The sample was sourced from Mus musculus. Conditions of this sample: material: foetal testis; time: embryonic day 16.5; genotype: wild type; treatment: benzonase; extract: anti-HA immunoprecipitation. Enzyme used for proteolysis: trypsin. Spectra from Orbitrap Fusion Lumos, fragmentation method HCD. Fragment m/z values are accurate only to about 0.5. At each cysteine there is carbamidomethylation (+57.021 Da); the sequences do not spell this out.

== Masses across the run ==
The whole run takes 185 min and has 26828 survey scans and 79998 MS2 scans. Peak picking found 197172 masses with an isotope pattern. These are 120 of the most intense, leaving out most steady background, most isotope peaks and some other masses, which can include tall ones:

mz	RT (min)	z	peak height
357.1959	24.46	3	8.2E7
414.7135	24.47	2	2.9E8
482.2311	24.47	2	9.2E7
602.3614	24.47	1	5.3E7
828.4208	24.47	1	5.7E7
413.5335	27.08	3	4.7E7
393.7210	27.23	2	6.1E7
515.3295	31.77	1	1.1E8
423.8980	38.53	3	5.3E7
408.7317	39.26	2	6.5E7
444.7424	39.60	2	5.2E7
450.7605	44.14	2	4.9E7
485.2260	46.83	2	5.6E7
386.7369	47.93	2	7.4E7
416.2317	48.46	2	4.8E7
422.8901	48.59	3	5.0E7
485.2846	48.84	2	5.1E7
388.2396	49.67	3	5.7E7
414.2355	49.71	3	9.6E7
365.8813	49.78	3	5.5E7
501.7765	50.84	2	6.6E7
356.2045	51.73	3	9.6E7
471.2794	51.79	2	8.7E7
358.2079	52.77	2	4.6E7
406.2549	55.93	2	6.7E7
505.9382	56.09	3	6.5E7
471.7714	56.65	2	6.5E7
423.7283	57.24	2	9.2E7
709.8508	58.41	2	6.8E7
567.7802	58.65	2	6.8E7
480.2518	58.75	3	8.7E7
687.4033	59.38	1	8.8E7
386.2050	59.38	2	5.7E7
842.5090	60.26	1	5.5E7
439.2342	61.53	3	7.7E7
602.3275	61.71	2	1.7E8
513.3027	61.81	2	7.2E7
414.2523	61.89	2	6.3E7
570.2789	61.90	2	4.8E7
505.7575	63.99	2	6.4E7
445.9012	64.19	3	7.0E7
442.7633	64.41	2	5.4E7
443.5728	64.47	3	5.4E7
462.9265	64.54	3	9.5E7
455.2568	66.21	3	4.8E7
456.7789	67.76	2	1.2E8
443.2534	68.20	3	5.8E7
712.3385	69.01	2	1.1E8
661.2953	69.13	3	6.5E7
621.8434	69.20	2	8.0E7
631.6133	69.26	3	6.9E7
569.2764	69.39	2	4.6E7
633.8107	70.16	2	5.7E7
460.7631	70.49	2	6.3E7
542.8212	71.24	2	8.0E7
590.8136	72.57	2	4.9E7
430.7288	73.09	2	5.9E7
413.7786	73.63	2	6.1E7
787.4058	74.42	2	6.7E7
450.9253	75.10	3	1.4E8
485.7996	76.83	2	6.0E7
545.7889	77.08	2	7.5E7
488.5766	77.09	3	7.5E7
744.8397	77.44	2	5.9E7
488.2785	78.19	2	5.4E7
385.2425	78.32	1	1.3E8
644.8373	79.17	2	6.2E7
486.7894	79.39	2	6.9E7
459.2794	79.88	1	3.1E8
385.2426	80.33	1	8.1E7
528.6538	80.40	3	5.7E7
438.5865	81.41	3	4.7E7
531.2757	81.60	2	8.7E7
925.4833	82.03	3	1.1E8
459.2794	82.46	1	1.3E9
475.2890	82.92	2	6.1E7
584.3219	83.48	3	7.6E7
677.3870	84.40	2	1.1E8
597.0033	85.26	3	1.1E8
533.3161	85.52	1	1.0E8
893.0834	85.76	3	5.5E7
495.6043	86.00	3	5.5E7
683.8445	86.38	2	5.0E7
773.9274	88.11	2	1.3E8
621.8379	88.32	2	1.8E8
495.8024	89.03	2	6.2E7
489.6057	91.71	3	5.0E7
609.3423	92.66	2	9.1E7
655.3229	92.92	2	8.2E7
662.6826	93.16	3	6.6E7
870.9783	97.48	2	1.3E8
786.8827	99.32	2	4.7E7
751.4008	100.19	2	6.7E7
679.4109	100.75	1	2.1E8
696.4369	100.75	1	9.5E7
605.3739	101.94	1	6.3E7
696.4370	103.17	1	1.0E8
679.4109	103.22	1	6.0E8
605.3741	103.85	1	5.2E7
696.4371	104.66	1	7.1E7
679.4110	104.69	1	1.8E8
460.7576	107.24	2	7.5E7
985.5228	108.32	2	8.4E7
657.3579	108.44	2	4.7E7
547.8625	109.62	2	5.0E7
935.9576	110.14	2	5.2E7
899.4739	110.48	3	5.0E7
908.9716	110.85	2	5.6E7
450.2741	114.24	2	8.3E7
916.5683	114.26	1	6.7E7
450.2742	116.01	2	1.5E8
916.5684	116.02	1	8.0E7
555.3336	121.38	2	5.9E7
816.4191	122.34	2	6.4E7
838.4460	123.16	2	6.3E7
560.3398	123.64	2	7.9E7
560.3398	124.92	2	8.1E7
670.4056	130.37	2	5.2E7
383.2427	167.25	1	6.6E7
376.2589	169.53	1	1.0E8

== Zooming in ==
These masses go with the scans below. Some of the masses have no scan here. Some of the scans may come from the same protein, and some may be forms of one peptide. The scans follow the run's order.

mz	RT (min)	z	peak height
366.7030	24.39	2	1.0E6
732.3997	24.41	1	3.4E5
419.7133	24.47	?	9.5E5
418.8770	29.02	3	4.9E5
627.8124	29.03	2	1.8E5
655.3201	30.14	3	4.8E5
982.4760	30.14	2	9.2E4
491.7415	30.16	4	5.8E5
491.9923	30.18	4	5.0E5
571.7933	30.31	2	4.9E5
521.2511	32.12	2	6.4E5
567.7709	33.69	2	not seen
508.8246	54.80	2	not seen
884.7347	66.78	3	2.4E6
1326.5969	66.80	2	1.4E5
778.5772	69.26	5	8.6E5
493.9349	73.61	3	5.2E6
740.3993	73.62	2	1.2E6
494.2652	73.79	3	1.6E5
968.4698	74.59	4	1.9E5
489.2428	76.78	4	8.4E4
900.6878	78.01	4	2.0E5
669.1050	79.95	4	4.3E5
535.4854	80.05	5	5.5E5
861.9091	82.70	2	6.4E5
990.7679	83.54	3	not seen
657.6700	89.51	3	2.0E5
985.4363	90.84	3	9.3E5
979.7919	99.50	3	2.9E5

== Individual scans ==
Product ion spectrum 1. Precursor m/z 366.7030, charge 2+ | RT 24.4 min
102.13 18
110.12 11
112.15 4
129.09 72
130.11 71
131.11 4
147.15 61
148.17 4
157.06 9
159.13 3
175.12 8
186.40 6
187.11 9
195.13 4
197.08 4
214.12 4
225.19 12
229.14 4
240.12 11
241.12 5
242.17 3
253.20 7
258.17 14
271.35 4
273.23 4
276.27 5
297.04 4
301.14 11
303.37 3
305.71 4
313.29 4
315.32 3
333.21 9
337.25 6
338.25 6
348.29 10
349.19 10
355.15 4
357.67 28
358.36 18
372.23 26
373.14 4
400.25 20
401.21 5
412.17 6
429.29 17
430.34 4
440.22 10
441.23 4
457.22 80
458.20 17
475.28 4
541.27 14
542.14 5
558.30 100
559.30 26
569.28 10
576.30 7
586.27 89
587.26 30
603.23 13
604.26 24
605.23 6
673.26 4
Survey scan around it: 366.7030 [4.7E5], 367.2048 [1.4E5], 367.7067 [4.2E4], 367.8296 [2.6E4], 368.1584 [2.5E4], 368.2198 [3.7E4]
Ions assigned: {"147.15": "y1", "276.27": "y2", "333.21": "y3", "576.30": "y6", "214.12": "b2", "301.14": "b3", "400.25": "b4", "457.22": "b5", "586.27": "b6", "258.17": "y2-18", "197.08": "b2-17", "440.22": "b5-17", "569.28": "b6-17", "273.23": "a3", "372.23": "a4", "429.29": "a5", "129.09": "a1 or y1-18", "558.30": "a6 or y6-18", "357.67": "precursor-18^2", "401.21": "b4 M+1", "441.23": "b5-17 M+1", "458.20": "b5 M+1", "587.26": "b6 M+1"}
Top candidate: RGSVGEK [almost certain]
Protein: Rab11 family-interacting protein 5 (Rab11fip5, Q6ZQ33)

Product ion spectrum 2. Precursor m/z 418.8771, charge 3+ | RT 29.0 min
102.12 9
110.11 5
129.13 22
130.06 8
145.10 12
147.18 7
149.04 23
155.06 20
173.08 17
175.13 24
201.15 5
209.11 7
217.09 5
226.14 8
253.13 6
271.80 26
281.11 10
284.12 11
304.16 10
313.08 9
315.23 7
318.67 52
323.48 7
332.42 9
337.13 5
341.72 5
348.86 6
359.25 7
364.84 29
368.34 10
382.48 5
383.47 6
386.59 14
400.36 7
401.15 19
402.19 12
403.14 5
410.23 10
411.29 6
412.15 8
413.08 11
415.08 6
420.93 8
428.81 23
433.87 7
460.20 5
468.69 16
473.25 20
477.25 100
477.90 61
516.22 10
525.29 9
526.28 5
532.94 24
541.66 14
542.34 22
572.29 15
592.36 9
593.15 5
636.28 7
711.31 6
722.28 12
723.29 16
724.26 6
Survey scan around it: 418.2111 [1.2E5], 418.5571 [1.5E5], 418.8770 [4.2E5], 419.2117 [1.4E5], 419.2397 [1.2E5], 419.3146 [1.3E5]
Ions assigned: {"175.13": "y1", "542.34": "y5", "271.80": "y5^2", "364.84": "y7^2", "428.81": "y8^2", "477.25": "y9^2", "318.67": "y9^3", "541.66": "y10^2", "592.36": "y11^2", "173.08": "b2", "525.29": "y5-17", "155.06": "b2-18", "145.10": "a2", "413.08": "precursor-18^3"}
Top candidate: ATEPQGEPGRGR [almost certain]
Protein: Rab11 family-interacting protein 5 (Rab11fip5, Q6ZQ33)

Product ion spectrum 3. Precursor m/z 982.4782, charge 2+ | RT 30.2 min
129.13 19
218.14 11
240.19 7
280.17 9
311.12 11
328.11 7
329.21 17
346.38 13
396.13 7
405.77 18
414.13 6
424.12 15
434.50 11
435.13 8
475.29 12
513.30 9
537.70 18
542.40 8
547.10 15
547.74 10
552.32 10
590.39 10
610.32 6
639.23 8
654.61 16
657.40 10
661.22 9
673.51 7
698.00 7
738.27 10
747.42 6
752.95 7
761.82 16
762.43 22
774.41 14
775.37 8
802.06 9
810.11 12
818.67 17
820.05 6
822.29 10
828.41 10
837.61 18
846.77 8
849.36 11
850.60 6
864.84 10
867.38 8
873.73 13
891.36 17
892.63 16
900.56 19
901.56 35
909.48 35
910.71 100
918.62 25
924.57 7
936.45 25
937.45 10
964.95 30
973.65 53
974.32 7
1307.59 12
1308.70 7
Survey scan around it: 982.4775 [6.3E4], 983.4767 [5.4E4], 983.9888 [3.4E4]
Ions assigned: {"218.14": "y2", "346.38": "y3", "475.29": "y4", "661.22": "y6", "762.43": "y7", "849.36": "y8", "936.45": "y9", "1307.59": "y12", "654.61": "y12^2", "698.00": "y13^2", "761.82": "y15^2", "818.67": "y16^2", "910.71": "y18^2", "329.21": "b4", "657.40": "b8", "891.36": "b10", "909.48": "b19^2", "129.13": "y1-18", "328.11": "y3-18", "752.95": "y15-18^2", "901.56": "y18-18^2", "311.12": "b4-18", "424.12": "b5-18", "552.32": "b7-18", "639.23": "b8-18", "414.13": "a5", "542.40": "a7", "973.65": "precursor-18^2", "937.45": "y9 M+1", "1308.70": "y12 M+1"}
Top candidate: GSPSLGASPHHSSTGEEKAK [almost certain]
Protein: Rab11 family-interacting protein 5 (Rab11fip5, Q6ZQ33)

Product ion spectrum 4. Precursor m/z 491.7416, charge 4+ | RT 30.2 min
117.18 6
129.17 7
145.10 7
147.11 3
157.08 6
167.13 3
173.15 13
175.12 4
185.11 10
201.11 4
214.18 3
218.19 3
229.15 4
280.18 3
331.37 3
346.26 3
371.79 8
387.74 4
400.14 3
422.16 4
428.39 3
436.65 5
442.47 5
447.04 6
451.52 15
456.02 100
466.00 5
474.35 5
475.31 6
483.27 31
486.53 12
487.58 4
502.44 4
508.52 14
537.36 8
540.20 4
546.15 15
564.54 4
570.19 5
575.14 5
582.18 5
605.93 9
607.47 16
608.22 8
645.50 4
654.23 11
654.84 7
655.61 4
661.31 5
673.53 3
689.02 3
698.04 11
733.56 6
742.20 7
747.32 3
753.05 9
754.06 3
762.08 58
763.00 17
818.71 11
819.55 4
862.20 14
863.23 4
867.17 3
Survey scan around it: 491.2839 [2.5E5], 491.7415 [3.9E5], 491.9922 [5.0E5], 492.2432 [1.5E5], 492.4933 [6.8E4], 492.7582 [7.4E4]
The same neutral mass as scan 3, in a different charge state and at about the same time. The peaks in common include that scan's y2, y3, y4, y6, y12^2, y13^2, y15^2 and y16^2.
Ions assigned: {"147.11": "y1", "218.19": "y2", "346.26": "y3", "475.31": "y4", "661.31": "y6", "537.36": "y10^2", "605.93": "y11^2", "654.23": "y12^2", "698.04": "y13^2", "733.56": "y14^2", "762.08": "y15^2", "508.52": "y15^3", "818.71": "y16^2", "546.15": "y16^3", "862.20": "y17^2", "607.47": "y18^3", "145.10": "b2", "570.19": "b7", "129.17": "y1-18", "483.27": "y14-18^3", "753.05": "y15-18^2", "214.18": "a3"}
Top candidate: GSPSLGASPHHSSTGEEKAK [almost certain]
Protein: Rab11 family-interacting protein 5 (Rab11fip5, Q6ZQ33)

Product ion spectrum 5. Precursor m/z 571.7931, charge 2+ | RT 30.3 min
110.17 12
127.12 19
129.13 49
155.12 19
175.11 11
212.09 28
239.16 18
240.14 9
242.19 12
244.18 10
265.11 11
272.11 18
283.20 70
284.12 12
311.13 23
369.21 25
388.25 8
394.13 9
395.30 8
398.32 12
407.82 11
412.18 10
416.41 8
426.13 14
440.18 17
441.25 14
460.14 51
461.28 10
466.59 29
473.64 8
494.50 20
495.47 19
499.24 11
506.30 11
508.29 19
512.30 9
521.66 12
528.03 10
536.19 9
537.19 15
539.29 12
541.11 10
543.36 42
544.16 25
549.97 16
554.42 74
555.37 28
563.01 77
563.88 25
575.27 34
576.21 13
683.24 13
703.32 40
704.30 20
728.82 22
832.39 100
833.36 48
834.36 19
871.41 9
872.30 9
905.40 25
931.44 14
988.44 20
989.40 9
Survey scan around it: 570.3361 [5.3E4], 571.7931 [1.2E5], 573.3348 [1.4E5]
Ions assigned: {"175.11": "y1", "272.11": "y2", "460.14": "y4", "575.27": "y5", "703.32": "y6", "832.39": "y7", "931.44": "y8", "988.44": "y9", "543.36": "y10^2", "155.12": "b2", "212.09": "b3", "311.13": "b4", "440.18": "b5", "683.24": "b7", "871.41": "b9", "127.12": "a2", "283.20": "a4", "563.01": "precursor-18^2", "461.28": "y4 M+1", "576.21": "y5 M+1", "704.30": "y6 M+1", "833.36": "y7 M+1", "989.40": "y9 M+1"}
Top candidate: GPGVEKDSTPR [almost certain]
Protein: Rab11 family-interacting protein 5 (Rab11fip5, Q6ZQ33)

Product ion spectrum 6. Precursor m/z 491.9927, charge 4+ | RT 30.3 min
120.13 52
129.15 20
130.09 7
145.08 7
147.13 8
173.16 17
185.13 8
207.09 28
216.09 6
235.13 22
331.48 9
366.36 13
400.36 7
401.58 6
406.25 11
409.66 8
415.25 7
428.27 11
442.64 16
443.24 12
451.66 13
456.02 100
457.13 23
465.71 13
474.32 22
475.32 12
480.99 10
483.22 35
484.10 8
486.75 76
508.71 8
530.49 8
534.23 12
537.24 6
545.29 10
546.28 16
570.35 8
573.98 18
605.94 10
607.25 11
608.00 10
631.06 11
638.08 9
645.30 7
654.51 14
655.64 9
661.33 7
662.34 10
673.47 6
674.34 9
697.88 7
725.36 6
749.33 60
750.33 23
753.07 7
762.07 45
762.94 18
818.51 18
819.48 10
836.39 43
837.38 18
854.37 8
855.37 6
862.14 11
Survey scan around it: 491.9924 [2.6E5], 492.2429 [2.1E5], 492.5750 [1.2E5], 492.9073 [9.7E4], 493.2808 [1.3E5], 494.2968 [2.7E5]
Ions assigned: {"147.13": "y1", "661.33": "y6", "331.48": "y6^2", "537.24": "y10^2", "605.94": "y11^2", "654.51": "y12^2", "697.88": "y13^2", "762.07": "y15^2", "818.51": "y16^2", "546.28": "y16^3", "862.14": "y17^2", "145.08": "b2", "570.35": "b7", "129.15": "y1-18", "645.30": "y12-18^2", "753.07": "y15-18^2"}
Top candidate: GSPSLGASPHHSSTGEEKAK isolated at M+1 [almost certain]
Protein: Rab11 family-interacting protein 5 (Rab11fip5, Q6ZQ33)

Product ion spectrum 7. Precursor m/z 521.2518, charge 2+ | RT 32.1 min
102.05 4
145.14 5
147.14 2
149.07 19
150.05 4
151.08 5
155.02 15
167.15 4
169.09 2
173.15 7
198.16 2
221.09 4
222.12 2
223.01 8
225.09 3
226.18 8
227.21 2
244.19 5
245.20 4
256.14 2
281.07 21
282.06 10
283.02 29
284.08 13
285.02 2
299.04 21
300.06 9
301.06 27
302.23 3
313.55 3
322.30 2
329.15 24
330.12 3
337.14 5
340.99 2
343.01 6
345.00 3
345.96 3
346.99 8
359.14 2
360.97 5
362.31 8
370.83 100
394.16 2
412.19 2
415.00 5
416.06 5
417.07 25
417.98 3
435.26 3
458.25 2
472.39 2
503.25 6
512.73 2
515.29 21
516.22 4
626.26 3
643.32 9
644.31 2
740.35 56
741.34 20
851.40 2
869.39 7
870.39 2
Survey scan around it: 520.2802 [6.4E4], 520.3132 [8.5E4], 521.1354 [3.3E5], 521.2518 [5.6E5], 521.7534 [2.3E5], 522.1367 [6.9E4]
Compared with scan 2, the neutral mass is about 213.12 Da lighter. Shared peaks include that scan's b2. Shifted by that mass, divided by the ion's charge: scan 2's y5 to 329.15 (y3 here), y8^2 to 322.30 (y6^2 here), y9^2 to 370.83 (y7^2 here), y10^2 to 435.26 (y8^2 here).
Ions assigned: {"329.15": "y3", "458.25": "y4", "515.29": "y5", "643.32": "y6", "322.30": "y6^2", "740.35": "y7", "370.83": "y7^2", "869.39": "y8", "435.26": "y8^2", "173.15": "b2", "626.26": "y6-17", "851.40": "y8-18", "155.02": "b2-18", "145.14": "a2", "516.22": "y5 M+1", "644.31": "y6 M+1", "741.34": "y7 M+1", "870.39": "y8 M+1"}
Top candidate: ATEPQGEPGR [almost certain]
Protein: Rab11 family-interacting protein 5 (Rab11fip5, Q6ZQ33)

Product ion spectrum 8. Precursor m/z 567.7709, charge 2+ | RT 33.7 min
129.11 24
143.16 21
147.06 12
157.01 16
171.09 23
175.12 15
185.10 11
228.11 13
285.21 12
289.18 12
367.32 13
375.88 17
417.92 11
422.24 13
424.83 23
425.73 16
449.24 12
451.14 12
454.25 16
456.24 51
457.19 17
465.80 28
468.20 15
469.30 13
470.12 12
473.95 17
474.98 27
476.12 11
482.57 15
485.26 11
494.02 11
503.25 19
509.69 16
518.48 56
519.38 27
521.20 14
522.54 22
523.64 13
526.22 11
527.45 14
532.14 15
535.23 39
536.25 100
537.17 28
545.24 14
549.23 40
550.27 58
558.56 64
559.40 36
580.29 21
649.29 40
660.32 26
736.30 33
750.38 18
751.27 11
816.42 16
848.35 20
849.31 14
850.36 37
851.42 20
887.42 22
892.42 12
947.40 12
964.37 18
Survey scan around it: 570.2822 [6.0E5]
Ions assigned: {"175.12": "y1", "289.18": "y2", "449.24": "y3", "536.25": "y4", "649.29": "y5", "736.30": "y6", "850.36": "y7", "964.37": "y8", "518.48": "y9^2", "171.09": "b2", "285.21": "b3", "947.40": "y8-17", "468.20": "b5-18", "143.16": "a2", "558.56": "precursor-18^2", "537.17": "y4 M+1", "851.42": "y7 M+1"}
Top candidate: VANNSISCNR [almost certain]
Protein: F-box only protein 10 (Fbxo10, Q7TQF2)

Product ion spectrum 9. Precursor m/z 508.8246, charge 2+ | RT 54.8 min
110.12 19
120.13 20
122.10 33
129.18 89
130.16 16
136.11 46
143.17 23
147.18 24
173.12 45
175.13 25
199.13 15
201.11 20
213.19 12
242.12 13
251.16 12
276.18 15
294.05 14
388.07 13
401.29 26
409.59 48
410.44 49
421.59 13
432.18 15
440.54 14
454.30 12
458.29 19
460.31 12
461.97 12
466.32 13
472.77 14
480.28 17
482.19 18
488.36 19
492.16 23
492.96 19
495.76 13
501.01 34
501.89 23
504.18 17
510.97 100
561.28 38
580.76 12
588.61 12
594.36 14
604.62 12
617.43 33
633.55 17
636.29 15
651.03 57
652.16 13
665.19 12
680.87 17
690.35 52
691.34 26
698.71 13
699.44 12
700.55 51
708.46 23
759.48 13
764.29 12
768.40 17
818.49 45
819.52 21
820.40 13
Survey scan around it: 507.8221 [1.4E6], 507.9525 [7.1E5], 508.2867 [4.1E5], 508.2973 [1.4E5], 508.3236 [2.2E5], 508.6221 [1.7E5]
Ions assigned: no ion series assigned
Top candidate: unknown

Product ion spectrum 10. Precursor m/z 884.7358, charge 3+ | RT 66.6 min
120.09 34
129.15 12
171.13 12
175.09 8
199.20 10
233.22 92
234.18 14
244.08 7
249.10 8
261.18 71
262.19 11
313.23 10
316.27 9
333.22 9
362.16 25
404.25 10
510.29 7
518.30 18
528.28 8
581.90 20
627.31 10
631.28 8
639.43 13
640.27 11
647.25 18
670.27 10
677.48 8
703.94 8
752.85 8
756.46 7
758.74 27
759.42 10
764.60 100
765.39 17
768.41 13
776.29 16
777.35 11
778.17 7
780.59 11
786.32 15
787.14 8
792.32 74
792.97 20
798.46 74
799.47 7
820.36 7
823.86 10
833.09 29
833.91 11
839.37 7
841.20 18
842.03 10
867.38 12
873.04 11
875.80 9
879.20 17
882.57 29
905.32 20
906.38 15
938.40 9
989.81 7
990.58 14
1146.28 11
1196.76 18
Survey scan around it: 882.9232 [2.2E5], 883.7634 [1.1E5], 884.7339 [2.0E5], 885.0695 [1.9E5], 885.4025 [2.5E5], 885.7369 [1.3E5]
Ions assigned: {"175.09": "y1", "333.22": "y3", "404.25": "y4", "518.30": "y5", "647.25": "y6", "776.29": "y7", "905.32": "y8", "581.90": "y10^2", "639.43": "y11^2", "703.94": "y12^2", "768.41": "y13^2", "833.09": "y14^2", "882.57": "y15^2", "989.81": "y17^2", "1146.28": "y20^2", "764.60": "y20^3", "1196.76": "y21^2", "798.46": "y21^3", "261.18": "b2", "362.16": "b3", "244.08": "b2-17", "233.22": "a2", "792.32": "y21-18^3 or y21-17^3", "120.09": "immonium F", "906.38": "y8 M+1"}
Top candidate: LFTPTNSQVEEEDKEEEENATGR [almost certain]
Protein: Rab11 family-interacting protein 5 (Rab11fip5, Q6ZQ33)

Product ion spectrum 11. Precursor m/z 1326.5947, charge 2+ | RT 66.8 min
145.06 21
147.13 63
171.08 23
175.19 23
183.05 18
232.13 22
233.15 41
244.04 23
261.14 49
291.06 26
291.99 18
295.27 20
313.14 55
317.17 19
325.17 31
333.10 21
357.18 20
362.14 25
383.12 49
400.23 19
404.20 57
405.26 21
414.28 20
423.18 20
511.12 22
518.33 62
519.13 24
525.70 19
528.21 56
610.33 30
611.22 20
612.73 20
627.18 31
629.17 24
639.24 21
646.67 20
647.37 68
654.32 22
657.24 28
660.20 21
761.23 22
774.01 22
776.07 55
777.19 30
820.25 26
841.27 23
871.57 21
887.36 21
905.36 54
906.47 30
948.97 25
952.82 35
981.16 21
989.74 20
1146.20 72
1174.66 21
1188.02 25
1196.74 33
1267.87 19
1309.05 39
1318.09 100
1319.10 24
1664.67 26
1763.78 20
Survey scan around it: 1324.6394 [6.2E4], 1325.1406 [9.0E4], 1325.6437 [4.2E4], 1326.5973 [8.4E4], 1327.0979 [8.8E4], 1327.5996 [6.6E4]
The same neutral mass as scan 10, in a different charge state and at about the same time. Shared peaks include that scan's y3, y4, y5, y6, y8, y11^2, y20^2 and y21^2.
Ions assigned: {"175.19": "y1", "232.13": "y2", "333.10": "y3", "404.20": "y4", "518.33": "y5", "647.37": "y6", "905.36": "y8", "639.24": "y11^2", "1664.67": "y14", "1763.78": "y15", "1146.20": "y20^2", "1196.74": "y21^2", "261.14": "b2", "362.14": "b3", "761.23": "b7", "887.36": "y8-18", "657.24": "b6-17", "233.15": "a2", "405.26": "y4 M+1", "519.13": "y5 M+1", "906.47": "y8 M+1"}
Top candidate: LFTPTNSQVEEEDKEEEENATGR [almost certain]
Protein: Rab11 family-interacting protein 5 (Rab11fip5, Q6ZQ33)

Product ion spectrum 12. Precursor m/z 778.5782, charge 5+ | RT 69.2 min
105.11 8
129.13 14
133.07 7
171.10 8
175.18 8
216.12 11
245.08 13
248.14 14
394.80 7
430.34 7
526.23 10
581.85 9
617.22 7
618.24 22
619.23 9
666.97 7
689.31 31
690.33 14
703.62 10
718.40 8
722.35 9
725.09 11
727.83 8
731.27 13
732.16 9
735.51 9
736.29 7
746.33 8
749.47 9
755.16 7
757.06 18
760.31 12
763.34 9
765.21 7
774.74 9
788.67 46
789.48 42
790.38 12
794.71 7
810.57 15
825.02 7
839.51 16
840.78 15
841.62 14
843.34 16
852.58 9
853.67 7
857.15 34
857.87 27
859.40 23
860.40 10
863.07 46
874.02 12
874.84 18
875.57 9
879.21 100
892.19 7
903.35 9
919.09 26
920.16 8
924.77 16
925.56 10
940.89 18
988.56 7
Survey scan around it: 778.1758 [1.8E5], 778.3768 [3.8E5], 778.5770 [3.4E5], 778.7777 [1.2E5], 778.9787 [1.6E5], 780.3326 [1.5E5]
Ions assigned: {"175.18": "y1", "618.24": "y5", "689.31": "y6", "394.80": "y7^2", "859.40": "y8", "430.34": "y8^2", "581.85": "y11^2", "617.22": "y12^2", "666.97": "y13^2", "839.51": "y16^2", "874.84": "y17^2", "129.13": "b2", "216.12": "b3", "760.31": "b8-18", "774.74": "precursor-18^5", "619.23": "y5 M+1", "690.33": "y6 M+1", "860.40": "y8 M+1"}
Top candidate: GASCSGEEEGARLPEGKPVQVATPM(+15.99)VASSEAVAAEKDR isolated at M+2 [highly likely]
Protein: Rab11 family-interacting protein 5 (Rab11fip5, Q6ZQ33)

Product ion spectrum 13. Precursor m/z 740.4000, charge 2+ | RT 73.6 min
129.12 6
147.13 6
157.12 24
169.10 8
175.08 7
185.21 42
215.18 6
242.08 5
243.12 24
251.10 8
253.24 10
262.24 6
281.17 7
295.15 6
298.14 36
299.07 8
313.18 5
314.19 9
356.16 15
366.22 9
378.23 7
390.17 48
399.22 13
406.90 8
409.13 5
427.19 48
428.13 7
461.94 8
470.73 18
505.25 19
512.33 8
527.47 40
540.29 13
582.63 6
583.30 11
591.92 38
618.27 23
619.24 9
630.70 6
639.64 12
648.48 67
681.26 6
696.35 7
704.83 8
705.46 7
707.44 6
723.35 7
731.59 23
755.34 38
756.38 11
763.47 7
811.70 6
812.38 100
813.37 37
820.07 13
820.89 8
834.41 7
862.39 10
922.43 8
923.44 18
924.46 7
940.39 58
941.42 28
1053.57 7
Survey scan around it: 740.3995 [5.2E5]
Ions assigned: {"175.08": "y1", "262.24": "y2", "390.17": "y4", "505.25": "y5", "618.27": "y6", "755.34": "y7", "378.23": "y7^2", "812.38": "y8", "406.90": "y8^2", "940.39": "y9", "470.73": "y9^2", "1053.57": "y10", "527.47": "y10^2", "591.92": "y11^2", "648.48": "y12^2", "704.83": "y13^2", "185.21": "b2", "298.14": "b3", "427.19": "b4", "540.29": "b5", "862.39": "b8", "922.43": "y9-18", "923.44": "y9-17", "281.17": "b3-17", "409.13": "b4-18", "707.44": "b7-18", "157.12": "a2", "399.22": "a4", "512.33": "a5", "834.41": "a8", "731.59": "precursor-18^2", "428.13": "b4 M+1", "619.24": "y6 M+1", "756.38": "y7 M+1", "813.37": "y8 M+1", "924.46": "y9-17 M+1", "941.42": "y9 M+1"}
Top candidate: ALLELQGHLDGASR [almost certain]
Protein: Rab11 family-interacting protein 5 (Rab11fip5, Q6ZQ33)

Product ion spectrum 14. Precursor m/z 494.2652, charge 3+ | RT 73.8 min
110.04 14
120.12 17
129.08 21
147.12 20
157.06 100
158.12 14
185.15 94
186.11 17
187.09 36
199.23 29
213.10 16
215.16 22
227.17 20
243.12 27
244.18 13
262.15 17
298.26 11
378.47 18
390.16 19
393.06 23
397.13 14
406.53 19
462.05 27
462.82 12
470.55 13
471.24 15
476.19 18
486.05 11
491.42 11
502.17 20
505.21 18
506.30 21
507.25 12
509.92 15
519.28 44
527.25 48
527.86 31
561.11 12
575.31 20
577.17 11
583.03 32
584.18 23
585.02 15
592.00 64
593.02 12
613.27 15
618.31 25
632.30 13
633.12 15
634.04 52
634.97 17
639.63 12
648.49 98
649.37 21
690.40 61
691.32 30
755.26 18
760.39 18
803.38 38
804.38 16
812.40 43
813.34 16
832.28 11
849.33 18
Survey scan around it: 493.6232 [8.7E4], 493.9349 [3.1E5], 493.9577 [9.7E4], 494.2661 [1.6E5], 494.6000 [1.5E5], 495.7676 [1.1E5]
Ions assigned: {"262.15": "y2", "390.16": "y4", "505.21": "y5", "618.31": "y6", "755.26": "y7", "378.47": "y7^2", "812.40": "y8", "527.25": "y10^2", "592.00": "y11^2", "648.49": "y12^2", "185.15": "b2", "298.26": "b3", "157.06": "a2 or y1-18", "470.55": "y13^3 or y9^2", "110.04": "immonium H", "813.34": "y8 M+1"}
Top candidate: ALLELQGHLDGASR isolated at M+1 [about even]; alternatively ALLELQ(+0.98)GHLDGASR [less likely]
Deamidation and a 13C precursor both add about 1 Da.
Protein: Rab11 family-interacting protein 5 (Rab11fip5, Q6ZQ33)

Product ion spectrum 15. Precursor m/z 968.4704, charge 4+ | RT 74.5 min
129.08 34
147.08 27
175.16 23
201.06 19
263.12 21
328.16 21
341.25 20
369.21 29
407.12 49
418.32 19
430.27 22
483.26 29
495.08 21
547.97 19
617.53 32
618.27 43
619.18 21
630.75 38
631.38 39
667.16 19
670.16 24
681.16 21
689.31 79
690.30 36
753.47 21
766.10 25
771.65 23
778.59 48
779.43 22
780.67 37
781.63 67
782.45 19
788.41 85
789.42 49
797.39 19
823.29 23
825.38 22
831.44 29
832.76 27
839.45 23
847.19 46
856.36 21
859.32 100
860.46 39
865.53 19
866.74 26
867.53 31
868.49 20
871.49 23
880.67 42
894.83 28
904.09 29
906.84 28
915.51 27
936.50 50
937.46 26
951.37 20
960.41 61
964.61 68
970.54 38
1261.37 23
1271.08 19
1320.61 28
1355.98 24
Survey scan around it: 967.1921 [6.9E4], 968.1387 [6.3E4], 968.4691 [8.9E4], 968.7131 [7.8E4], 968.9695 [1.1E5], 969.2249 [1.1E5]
Ions assigned: {"175.16": "y1", "418.32": "y3", "618.27": "y5", "689.31": "y6", "788.41": "y7", "859.32": "y8", "430.27": "y8^2", "617.53": "y12^2", "831.44": "y16^2", "129.08": "b2", "766.10": "b15^2", "906.84": "b18^2", "847.19": "b25^3", "904.09": "b27^3", "619.18": "y5 M+1", "690.30": "y6 M+1", "789.42": "y7 M+1", "860.46": "y8 M+1"}
Top candidate: GASCSGEEEGARLPEGKPVQVATPMVASSEAVAAEKDR [almost certain]
Protein: Rab11 family-interacting protein 5 (Rab11fip5, Q6ZQ33)

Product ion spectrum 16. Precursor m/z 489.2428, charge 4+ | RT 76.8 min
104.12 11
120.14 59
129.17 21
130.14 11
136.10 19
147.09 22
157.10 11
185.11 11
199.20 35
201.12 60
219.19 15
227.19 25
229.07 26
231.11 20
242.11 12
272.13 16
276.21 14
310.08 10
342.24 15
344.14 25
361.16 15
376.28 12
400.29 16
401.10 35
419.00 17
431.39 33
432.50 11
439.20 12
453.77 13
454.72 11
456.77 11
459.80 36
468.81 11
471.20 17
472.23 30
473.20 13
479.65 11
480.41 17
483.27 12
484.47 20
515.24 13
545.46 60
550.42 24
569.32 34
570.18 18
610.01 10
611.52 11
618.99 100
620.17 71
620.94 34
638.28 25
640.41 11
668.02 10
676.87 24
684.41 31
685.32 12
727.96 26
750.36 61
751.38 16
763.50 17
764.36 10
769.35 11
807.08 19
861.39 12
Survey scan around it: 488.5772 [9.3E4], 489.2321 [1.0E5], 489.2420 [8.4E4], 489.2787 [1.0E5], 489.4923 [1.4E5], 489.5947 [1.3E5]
Ions assigned: {"272.13": "y2", "400.29": "y3", "515.24": "y4", "861.39": "y7", "431.39": "y7^2", "545.46": "y9^2", "618.99": "y10^2", "684.41": "y11^2", "727.96": "y12^2", "763.50": "y13^2", "807.08": "y14^2", "229.07": "b2", "342.24": "b3", "157.10": "y1-18", "569.32": "b6-18", "201.12": "a2", "104.12": "immonium M", "120.14": "immonium F"}
Top candidate: NNLSASMFDLSMKDKPR [almost certain]
Protein: Rab11 family-interacting protein 5 (Rab11fip5, Q6ZQ33)

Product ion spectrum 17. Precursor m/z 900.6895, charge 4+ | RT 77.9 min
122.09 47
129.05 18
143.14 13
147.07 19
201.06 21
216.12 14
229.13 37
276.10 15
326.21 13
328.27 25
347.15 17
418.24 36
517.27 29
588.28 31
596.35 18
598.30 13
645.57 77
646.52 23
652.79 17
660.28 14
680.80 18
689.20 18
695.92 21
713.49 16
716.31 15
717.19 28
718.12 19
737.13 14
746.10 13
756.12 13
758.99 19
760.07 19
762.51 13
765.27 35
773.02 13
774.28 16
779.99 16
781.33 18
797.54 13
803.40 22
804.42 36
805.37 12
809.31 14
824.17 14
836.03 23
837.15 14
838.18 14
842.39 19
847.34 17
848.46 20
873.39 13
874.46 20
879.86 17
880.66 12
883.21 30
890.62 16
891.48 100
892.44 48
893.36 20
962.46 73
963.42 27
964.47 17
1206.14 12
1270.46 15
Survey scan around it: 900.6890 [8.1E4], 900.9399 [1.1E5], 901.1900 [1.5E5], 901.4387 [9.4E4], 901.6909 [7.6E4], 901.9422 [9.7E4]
Against scan 15, this peptide measures about 271.12 Da lighter. Shared peaks include scan 15's b2 and b25^3. Moved by the same mass: scan 15's y3 to 147.07 (y1 here), y5 to 347.15 (y3 here), y6 to 418.24 (y4 here), y7 to 517.27 (y5 here), y8 to 588.28 (y6 here).
Ions assigned: {"147.07": "y1", "276.10": "y2", "347.15": "y3", "418.24": "y4", "517.27": "y5", "588.28": "y6", "804.42": "y8", "891.48": "y9", "962.46": "y10", "645.57": "y13^2", "695.92": "y14^2", "129.05": "b2", "216.12": "b3", "596.35": "b12^2", "652.79": "b13^2", "847.34": "b25^3", "873.39": "y9-18", "805.37": "y8 M+1", "892.44": "y9 M+1", "963.42": "y10 M+1"}
Top candidate: GASCSGEEEGARLPEGKPVQVATPMVASSEAVAAEK [almost certain]
Protein: Rab11 family-interacting protein 5 (Rab11fip5, Q6ZQ33)

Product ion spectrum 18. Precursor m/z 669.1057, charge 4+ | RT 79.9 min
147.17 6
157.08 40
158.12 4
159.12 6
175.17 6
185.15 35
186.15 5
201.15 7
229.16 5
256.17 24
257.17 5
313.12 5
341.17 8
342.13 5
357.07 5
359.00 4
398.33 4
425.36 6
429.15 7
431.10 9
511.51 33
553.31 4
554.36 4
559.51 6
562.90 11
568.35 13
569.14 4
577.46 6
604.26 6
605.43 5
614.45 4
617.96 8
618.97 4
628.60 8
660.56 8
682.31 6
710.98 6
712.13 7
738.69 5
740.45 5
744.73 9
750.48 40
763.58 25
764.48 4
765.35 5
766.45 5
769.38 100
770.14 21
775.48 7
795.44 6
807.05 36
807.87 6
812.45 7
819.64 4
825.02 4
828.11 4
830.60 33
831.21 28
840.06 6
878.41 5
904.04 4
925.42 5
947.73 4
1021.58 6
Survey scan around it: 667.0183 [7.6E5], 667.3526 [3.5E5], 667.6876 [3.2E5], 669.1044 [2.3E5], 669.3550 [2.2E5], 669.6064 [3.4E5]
Ions assigned: {"175.17": "y1", "425.36": "y3", "553.31": "y4", "682.31": "y5", "795.44": "y6", "1021.58": "y8", "568.35": "y9^2", "710.98": "y11^2", "775.48": "y12^2", "840.06": "y13^2", "904.04": "y14^2", "947.73": "y15^2", "769.38": "y19^3", "807.05": "y20^3", "830.60": "y21^3", "185.15": "b2", "256.17": "b3", "562.90": "b11^2", "831.21": "y13-18^2", "157.08": "a2 or y1-18", "511.51": "y8^2 or y12-18^3", "750.48": "b20^3 or y18^3", "159.12": "immonium W"}
Top candidate: ALAIGPQESKEEWVNPELEKLHR [almost certain]
Protein: Rab11 family-interacting protein 5 (Rab11fip5, Q6ZQ33)

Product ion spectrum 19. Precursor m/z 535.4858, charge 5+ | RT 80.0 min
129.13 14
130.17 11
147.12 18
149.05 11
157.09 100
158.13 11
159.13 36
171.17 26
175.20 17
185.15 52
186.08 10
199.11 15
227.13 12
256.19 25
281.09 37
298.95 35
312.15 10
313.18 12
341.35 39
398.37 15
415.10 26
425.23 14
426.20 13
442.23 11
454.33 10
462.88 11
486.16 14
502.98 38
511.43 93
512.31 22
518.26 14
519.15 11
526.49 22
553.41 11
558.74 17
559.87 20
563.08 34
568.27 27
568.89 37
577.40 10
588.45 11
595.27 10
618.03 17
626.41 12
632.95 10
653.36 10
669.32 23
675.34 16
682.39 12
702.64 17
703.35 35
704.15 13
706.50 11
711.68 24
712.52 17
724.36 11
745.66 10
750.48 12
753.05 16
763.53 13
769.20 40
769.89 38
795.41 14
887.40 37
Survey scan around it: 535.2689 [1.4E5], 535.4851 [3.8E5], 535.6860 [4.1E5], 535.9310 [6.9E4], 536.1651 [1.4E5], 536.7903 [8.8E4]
Same neutral mass as scan 18, at another charge and at about the same time. The peaks in common include that scan's b3, b11^2, y1, y3, y4, y5, y6 and y19^3.
Ions assigned: {"175.20": "y1", "312.15": "y2", "425.23": "y3", "553.41": "y4", "682.39": "y5", "795.41": "y6", "462.88": "y7^2", "769.20": "y19^3", "185.15": "b2", "256.19": "b3", "563.08": "b11^2", "769.89": "b14^2", "157.09": "a2 or y1-18", "398.37": "y6^2 or a5", "511.43": "y8^2 or y12-18^3", "159.13": "immonium W"}
Top candidate: ALAIGPQESKEEWVNPELEKLHR [almost certain]
Protein: Rab11 family-interacting protein 5 (Rab11fip5, Q6ZQ33)

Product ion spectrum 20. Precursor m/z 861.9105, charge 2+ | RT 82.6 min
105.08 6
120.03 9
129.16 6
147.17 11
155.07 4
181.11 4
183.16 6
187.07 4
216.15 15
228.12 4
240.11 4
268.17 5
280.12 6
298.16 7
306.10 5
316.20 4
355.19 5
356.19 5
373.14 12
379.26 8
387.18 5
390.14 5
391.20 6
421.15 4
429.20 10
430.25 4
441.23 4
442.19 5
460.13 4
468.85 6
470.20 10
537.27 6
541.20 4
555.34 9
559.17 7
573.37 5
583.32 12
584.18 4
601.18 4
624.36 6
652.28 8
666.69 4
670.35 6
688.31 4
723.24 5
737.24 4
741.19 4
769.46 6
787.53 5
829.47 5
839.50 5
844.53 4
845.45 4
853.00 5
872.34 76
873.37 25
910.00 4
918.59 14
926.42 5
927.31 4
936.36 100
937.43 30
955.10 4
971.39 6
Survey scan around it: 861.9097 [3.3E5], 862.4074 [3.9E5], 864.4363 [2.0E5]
Ions assigned: {"624.36": "y5", "839.50": "y7", "936.36": "y8", "187.07": "b2", "601.18": "b6", "688.31": "b7", "787.53": "b8", "971.39": "b10", "316.20": "b3-18", "373.14": "b4-18", "470.20": "b5-18", "583.32": "b6-18", "670.35": "b7-18", "769.46": "b8-18", "306.10": "a3", "573.37": "a6", "120.03": "immonium F", "584.18": "b6-18 M+1", "937.43": "y8 M+1"}
Top candidate: EGFGPLSVPSQQSSM(+15.99)R [almost certain]
Protein: Rab11 family-interacting protein 5 (Rab11fip5, Q6ZQ33)

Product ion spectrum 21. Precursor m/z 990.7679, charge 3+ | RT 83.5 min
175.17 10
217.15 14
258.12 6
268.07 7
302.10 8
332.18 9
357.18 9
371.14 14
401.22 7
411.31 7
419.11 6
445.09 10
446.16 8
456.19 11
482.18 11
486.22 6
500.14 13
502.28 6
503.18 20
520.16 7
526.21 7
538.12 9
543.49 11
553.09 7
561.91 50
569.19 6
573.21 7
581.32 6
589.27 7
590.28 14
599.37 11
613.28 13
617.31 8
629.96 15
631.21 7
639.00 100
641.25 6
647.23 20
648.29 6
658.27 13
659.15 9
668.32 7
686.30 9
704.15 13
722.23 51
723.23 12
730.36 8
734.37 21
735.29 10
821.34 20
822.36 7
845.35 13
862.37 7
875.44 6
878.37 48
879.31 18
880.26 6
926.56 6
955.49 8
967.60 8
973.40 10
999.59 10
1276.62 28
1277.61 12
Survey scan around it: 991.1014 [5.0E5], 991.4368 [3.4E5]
Ions assigned: {"503.18": "y5", "590.28": "y6", "647.23": "y7", "734.37": "y8", "821.34": "y9", "411.31": "y9^2", "878.37": "y10", "561.91": "y12^2", "1276.62": "y14", "639.00": "y14^2", "999.59": "y21^2", "401.22": "b4", "617.31": "b6", "730.36": "b7", "845.35": "b8", "332.18": "y3-17", "486.22": "y5-17", "573.21": "y6-17", "268.07": "b3-18", "955.49": "b9-18", "258.12": "a3", "589.27": "a6", "175.17": "y1 or y3^2", "629.96": "b12^2 or y14-18^2", "973.40": "b9 or b19^2", "648.29": "y7 M+1", "735.29": "y8 M+1", "822.36": "y9 M+1", "879.31": "y10 M+1", "1277.61": "y14 M+1"}
Top candidate: VSVDSELDQPSTSM(+15.99)SDPGPFGSSGSGPSSR [almost certain]
Protein: Rab11 family-interacting protein 5 (Rab11fip5, Q6ZQ33)

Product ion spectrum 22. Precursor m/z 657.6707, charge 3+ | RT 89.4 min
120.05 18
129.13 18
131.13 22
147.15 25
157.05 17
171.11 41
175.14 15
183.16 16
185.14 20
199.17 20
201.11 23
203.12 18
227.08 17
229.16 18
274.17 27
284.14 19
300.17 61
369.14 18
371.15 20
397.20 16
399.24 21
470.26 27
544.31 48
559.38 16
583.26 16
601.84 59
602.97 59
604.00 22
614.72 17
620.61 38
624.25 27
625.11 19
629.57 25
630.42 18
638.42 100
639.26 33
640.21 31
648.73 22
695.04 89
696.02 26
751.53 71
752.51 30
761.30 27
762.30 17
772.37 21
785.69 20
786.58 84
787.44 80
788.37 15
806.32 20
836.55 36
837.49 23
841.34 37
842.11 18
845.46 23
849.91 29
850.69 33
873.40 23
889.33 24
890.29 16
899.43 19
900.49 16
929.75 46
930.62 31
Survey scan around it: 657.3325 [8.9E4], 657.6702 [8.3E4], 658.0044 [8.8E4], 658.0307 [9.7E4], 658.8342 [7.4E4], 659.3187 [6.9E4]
Ions assigned: {"175.14": "y1", "624.25": "y5", "761.30": "y6", "889.33": "y7", "559.38": "y9^2", "602.97": "y10^2", "638.42": "y11^2", "695.04": "y12^2", "751.53": "y13^2", "836.55": "y15^2", "929.75": "y17^2", "171.11": "b2", "300.17": "b3", "399.24": "b4", "470.26": "b5", "583.26": "b6", "899.43": "b17^2", "157.05": "y1-18", "890.29": "y7 M+1"}
Top candidate: LGEVALLASIDQHCSTTR [almost certain]
Protein: F-box only protein 10 (Fbxo10, Q7TQF2)

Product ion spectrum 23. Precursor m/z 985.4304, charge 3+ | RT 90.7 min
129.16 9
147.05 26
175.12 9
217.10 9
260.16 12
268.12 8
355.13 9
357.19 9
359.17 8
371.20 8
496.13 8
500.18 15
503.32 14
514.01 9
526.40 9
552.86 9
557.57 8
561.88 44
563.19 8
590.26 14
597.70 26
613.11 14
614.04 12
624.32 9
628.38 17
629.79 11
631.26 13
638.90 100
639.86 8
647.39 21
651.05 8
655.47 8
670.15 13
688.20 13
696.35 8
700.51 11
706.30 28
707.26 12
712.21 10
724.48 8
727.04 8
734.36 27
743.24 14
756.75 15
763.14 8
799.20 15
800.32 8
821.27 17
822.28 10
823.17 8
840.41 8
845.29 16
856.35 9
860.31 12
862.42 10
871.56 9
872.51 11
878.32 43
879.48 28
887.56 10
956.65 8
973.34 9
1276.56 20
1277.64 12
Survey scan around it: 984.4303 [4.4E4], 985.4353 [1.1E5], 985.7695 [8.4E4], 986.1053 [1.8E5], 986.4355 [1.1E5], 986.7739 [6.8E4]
Compared with scan 21, the neutral mass is about 16.01 Da lighter. Shared peaks include scan 21's y6, y7, y8, y9, y10, y12^2, y14 and y14^2.
Ions assigned: {"175.12": "y1", "503.32": "y5", "590.26": "y6", "647.39": "y7", "734.36": "y8", "821.27": "y9", "878.32": "y10", "561.88": "y12^2", "1276.56": "y14", "638.90": "y14^2", "696.35": "y15^2", "845.29": "b8", "973.34": "b9", "860.31": "y10-18", "268.12": "b3-18", "822.28": "y9 M+1", "879.48": "y10 M+1"}
Top candidate: VSVDSELDQPSTSMSDPGPFGSSGSGPSSR [highly likely]
Protein: Rab11 family-interacting protein 5 (Rab11fip5, Q6ZQ33)

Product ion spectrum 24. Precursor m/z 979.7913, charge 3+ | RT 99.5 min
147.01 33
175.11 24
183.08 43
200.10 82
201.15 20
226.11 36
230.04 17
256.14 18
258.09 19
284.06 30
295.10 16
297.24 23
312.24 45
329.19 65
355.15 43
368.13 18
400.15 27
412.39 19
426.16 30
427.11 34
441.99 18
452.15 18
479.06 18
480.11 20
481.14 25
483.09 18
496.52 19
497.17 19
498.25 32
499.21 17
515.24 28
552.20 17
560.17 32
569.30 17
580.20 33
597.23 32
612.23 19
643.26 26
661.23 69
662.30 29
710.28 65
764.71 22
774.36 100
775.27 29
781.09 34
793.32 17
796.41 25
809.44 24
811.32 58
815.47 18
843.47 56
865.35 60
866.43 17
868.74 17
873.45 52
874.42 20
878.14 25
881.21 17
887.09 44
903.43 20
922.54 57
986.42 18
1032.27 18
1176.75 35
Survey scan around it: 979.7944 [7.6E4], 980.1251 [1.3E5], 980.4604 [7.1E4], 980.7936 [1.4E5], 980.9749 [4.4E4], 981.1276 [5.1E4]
Ions assigned: {"175.11": "y1", "312.24": "y2", "560.17": "y4", "661.23": "y5", "774.36": "y6", "873.45": "y7", "986.42": "y8", "843.47": "y15^2", "887.09": "y16^2", "922.54": "y17^2", "1176.75": "y22^2", "200.10": "b2", "329.19": "b3", "400.15": "b4", "515.24": "b5", "643.26": "b7", "811.32": "b9", "796.41": "b17^2", "295.10": "y2-17", "183.08": "b2-17", "497.17": "b5-18", "569.30": "b6-17", "793.32": "b9-18", "662.30": "y5 M+1", "775.27": "y6 M+1", "874.42": "y7 M+1"}
Top candidate: AQEADAGPAPWASGPNAACELVLTTM(+15.99)HR [almost certain]
Protein: Rab11 family-interacting protein 5 (Rab11fip5, Q6ZQ33)

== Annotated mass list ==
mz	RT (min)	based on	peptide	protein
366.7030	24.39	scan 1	RGSVGEK	Rab11fip5
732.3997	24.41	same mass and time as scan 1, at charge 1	RGSVGEK	Rab11fip5
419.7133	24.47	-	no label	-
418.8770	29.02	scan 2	ATEPQGEPGRGR	Rab11fip5
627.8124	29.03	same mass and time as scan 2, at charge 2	ATEPQGEPGRGR	Rab11fip5
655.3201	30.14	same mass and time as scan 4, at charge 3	GSPSLGASPHHSSTGEEKAK	Rab11fip5
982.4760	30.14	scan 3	GSPSLGASPHHSSTGEEKAK	Rab11fip5
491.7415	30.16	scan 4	GSPSLGASPHHSSTGEEKAK	Rab11fip5
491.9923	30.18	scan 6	GSPSLGASPHHSSTGEEKAK isolated at M+1	Rab11fip5
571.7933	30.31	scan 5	GPGVEKDSTPR	Rab11fip5
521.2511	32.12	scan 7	ATEPQGEPGR	Rab11fip5
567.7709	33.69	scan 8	VANNSISCNR	Fbxo10
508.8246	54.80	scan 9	no label	-
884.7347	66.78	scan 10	LFTPTNSQVEEEDKEEEENATGR	Rab11fip5
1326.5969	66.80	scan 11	LFTPTNSQVEEEDKEEEENATGR	Rab11fip5
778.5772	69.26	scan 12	GASCSGEEEGARLPEGKPVQVATPM(+15.99)VASSEAVAAEKDR isolated at M+2	Rab11fip5
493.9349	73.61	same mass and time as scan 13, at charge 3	ALLELQGHLDGASR	Rab11fip5
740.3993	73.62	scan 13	ALLELQGHLDGASR	Rab11fip5
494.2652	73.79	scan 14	ALLELQGHLDGASR isolated at M+1 (uncertain)	Rab11fip5
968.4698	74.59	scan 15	GASCSGEEEGARLPEGKPVQVATPMVASSEAVAAEKDR	Rab11fip5
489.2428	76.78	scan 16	NNLSASMFDLSMKDKPR	Rab11fip5
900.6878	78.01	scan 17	GASCSGEEEGARLPEGKPVQVATPMVASSEAVAAEK	Rab11fip5
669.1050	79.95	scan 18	ALAIGPQESKEEWVNPELEKLHR	Rab11fip5
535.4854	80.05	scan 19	ALAIGPQESKEEWVNPELEKLHR	Rab11fip5
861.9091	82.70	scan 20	EGFGPLSVPSQQSSM(+15.99)R	Rab11fip5
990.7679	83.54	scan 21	VSVDSELDQPSTSM(+15.99)SDPGPFGSSGSGPSSR	Rab11fip5
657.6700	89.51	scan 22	LGEVALLASIDQHCSTTR	Fbxo10
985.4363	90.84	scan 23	VSVDSELDQPSTSMSDPGPFGSSGSGPSSR	Rab11fip5
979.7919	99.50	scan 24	AQEADAGPAPWASGPNAACELVLTTM(+15.99)HR	Rab11fip5

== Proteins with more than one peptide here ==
- Scans 1, 2, 3, 4, 5, 6, 7, 10, 11, 12, 13, 14, 15, 16, 17, 18, 19, 20, 21, 23 and 24: 14 peptides of Rab11 family-interacting protein 5 (Rab11fip5, Q6ZQ33). These scans cover residues 123-150, 206-222, 355-368, 447-484, 507-533, 714-725, 736-765, 919-941, 946-979 and 1054-1069 of its 1353 residues.
- Scans 8 and 22: 2 peptides of F-box only protein 10 (Fbxo10, Q7TQF2). These scans cover residues 161-178 and 765-774 of its 950 residues.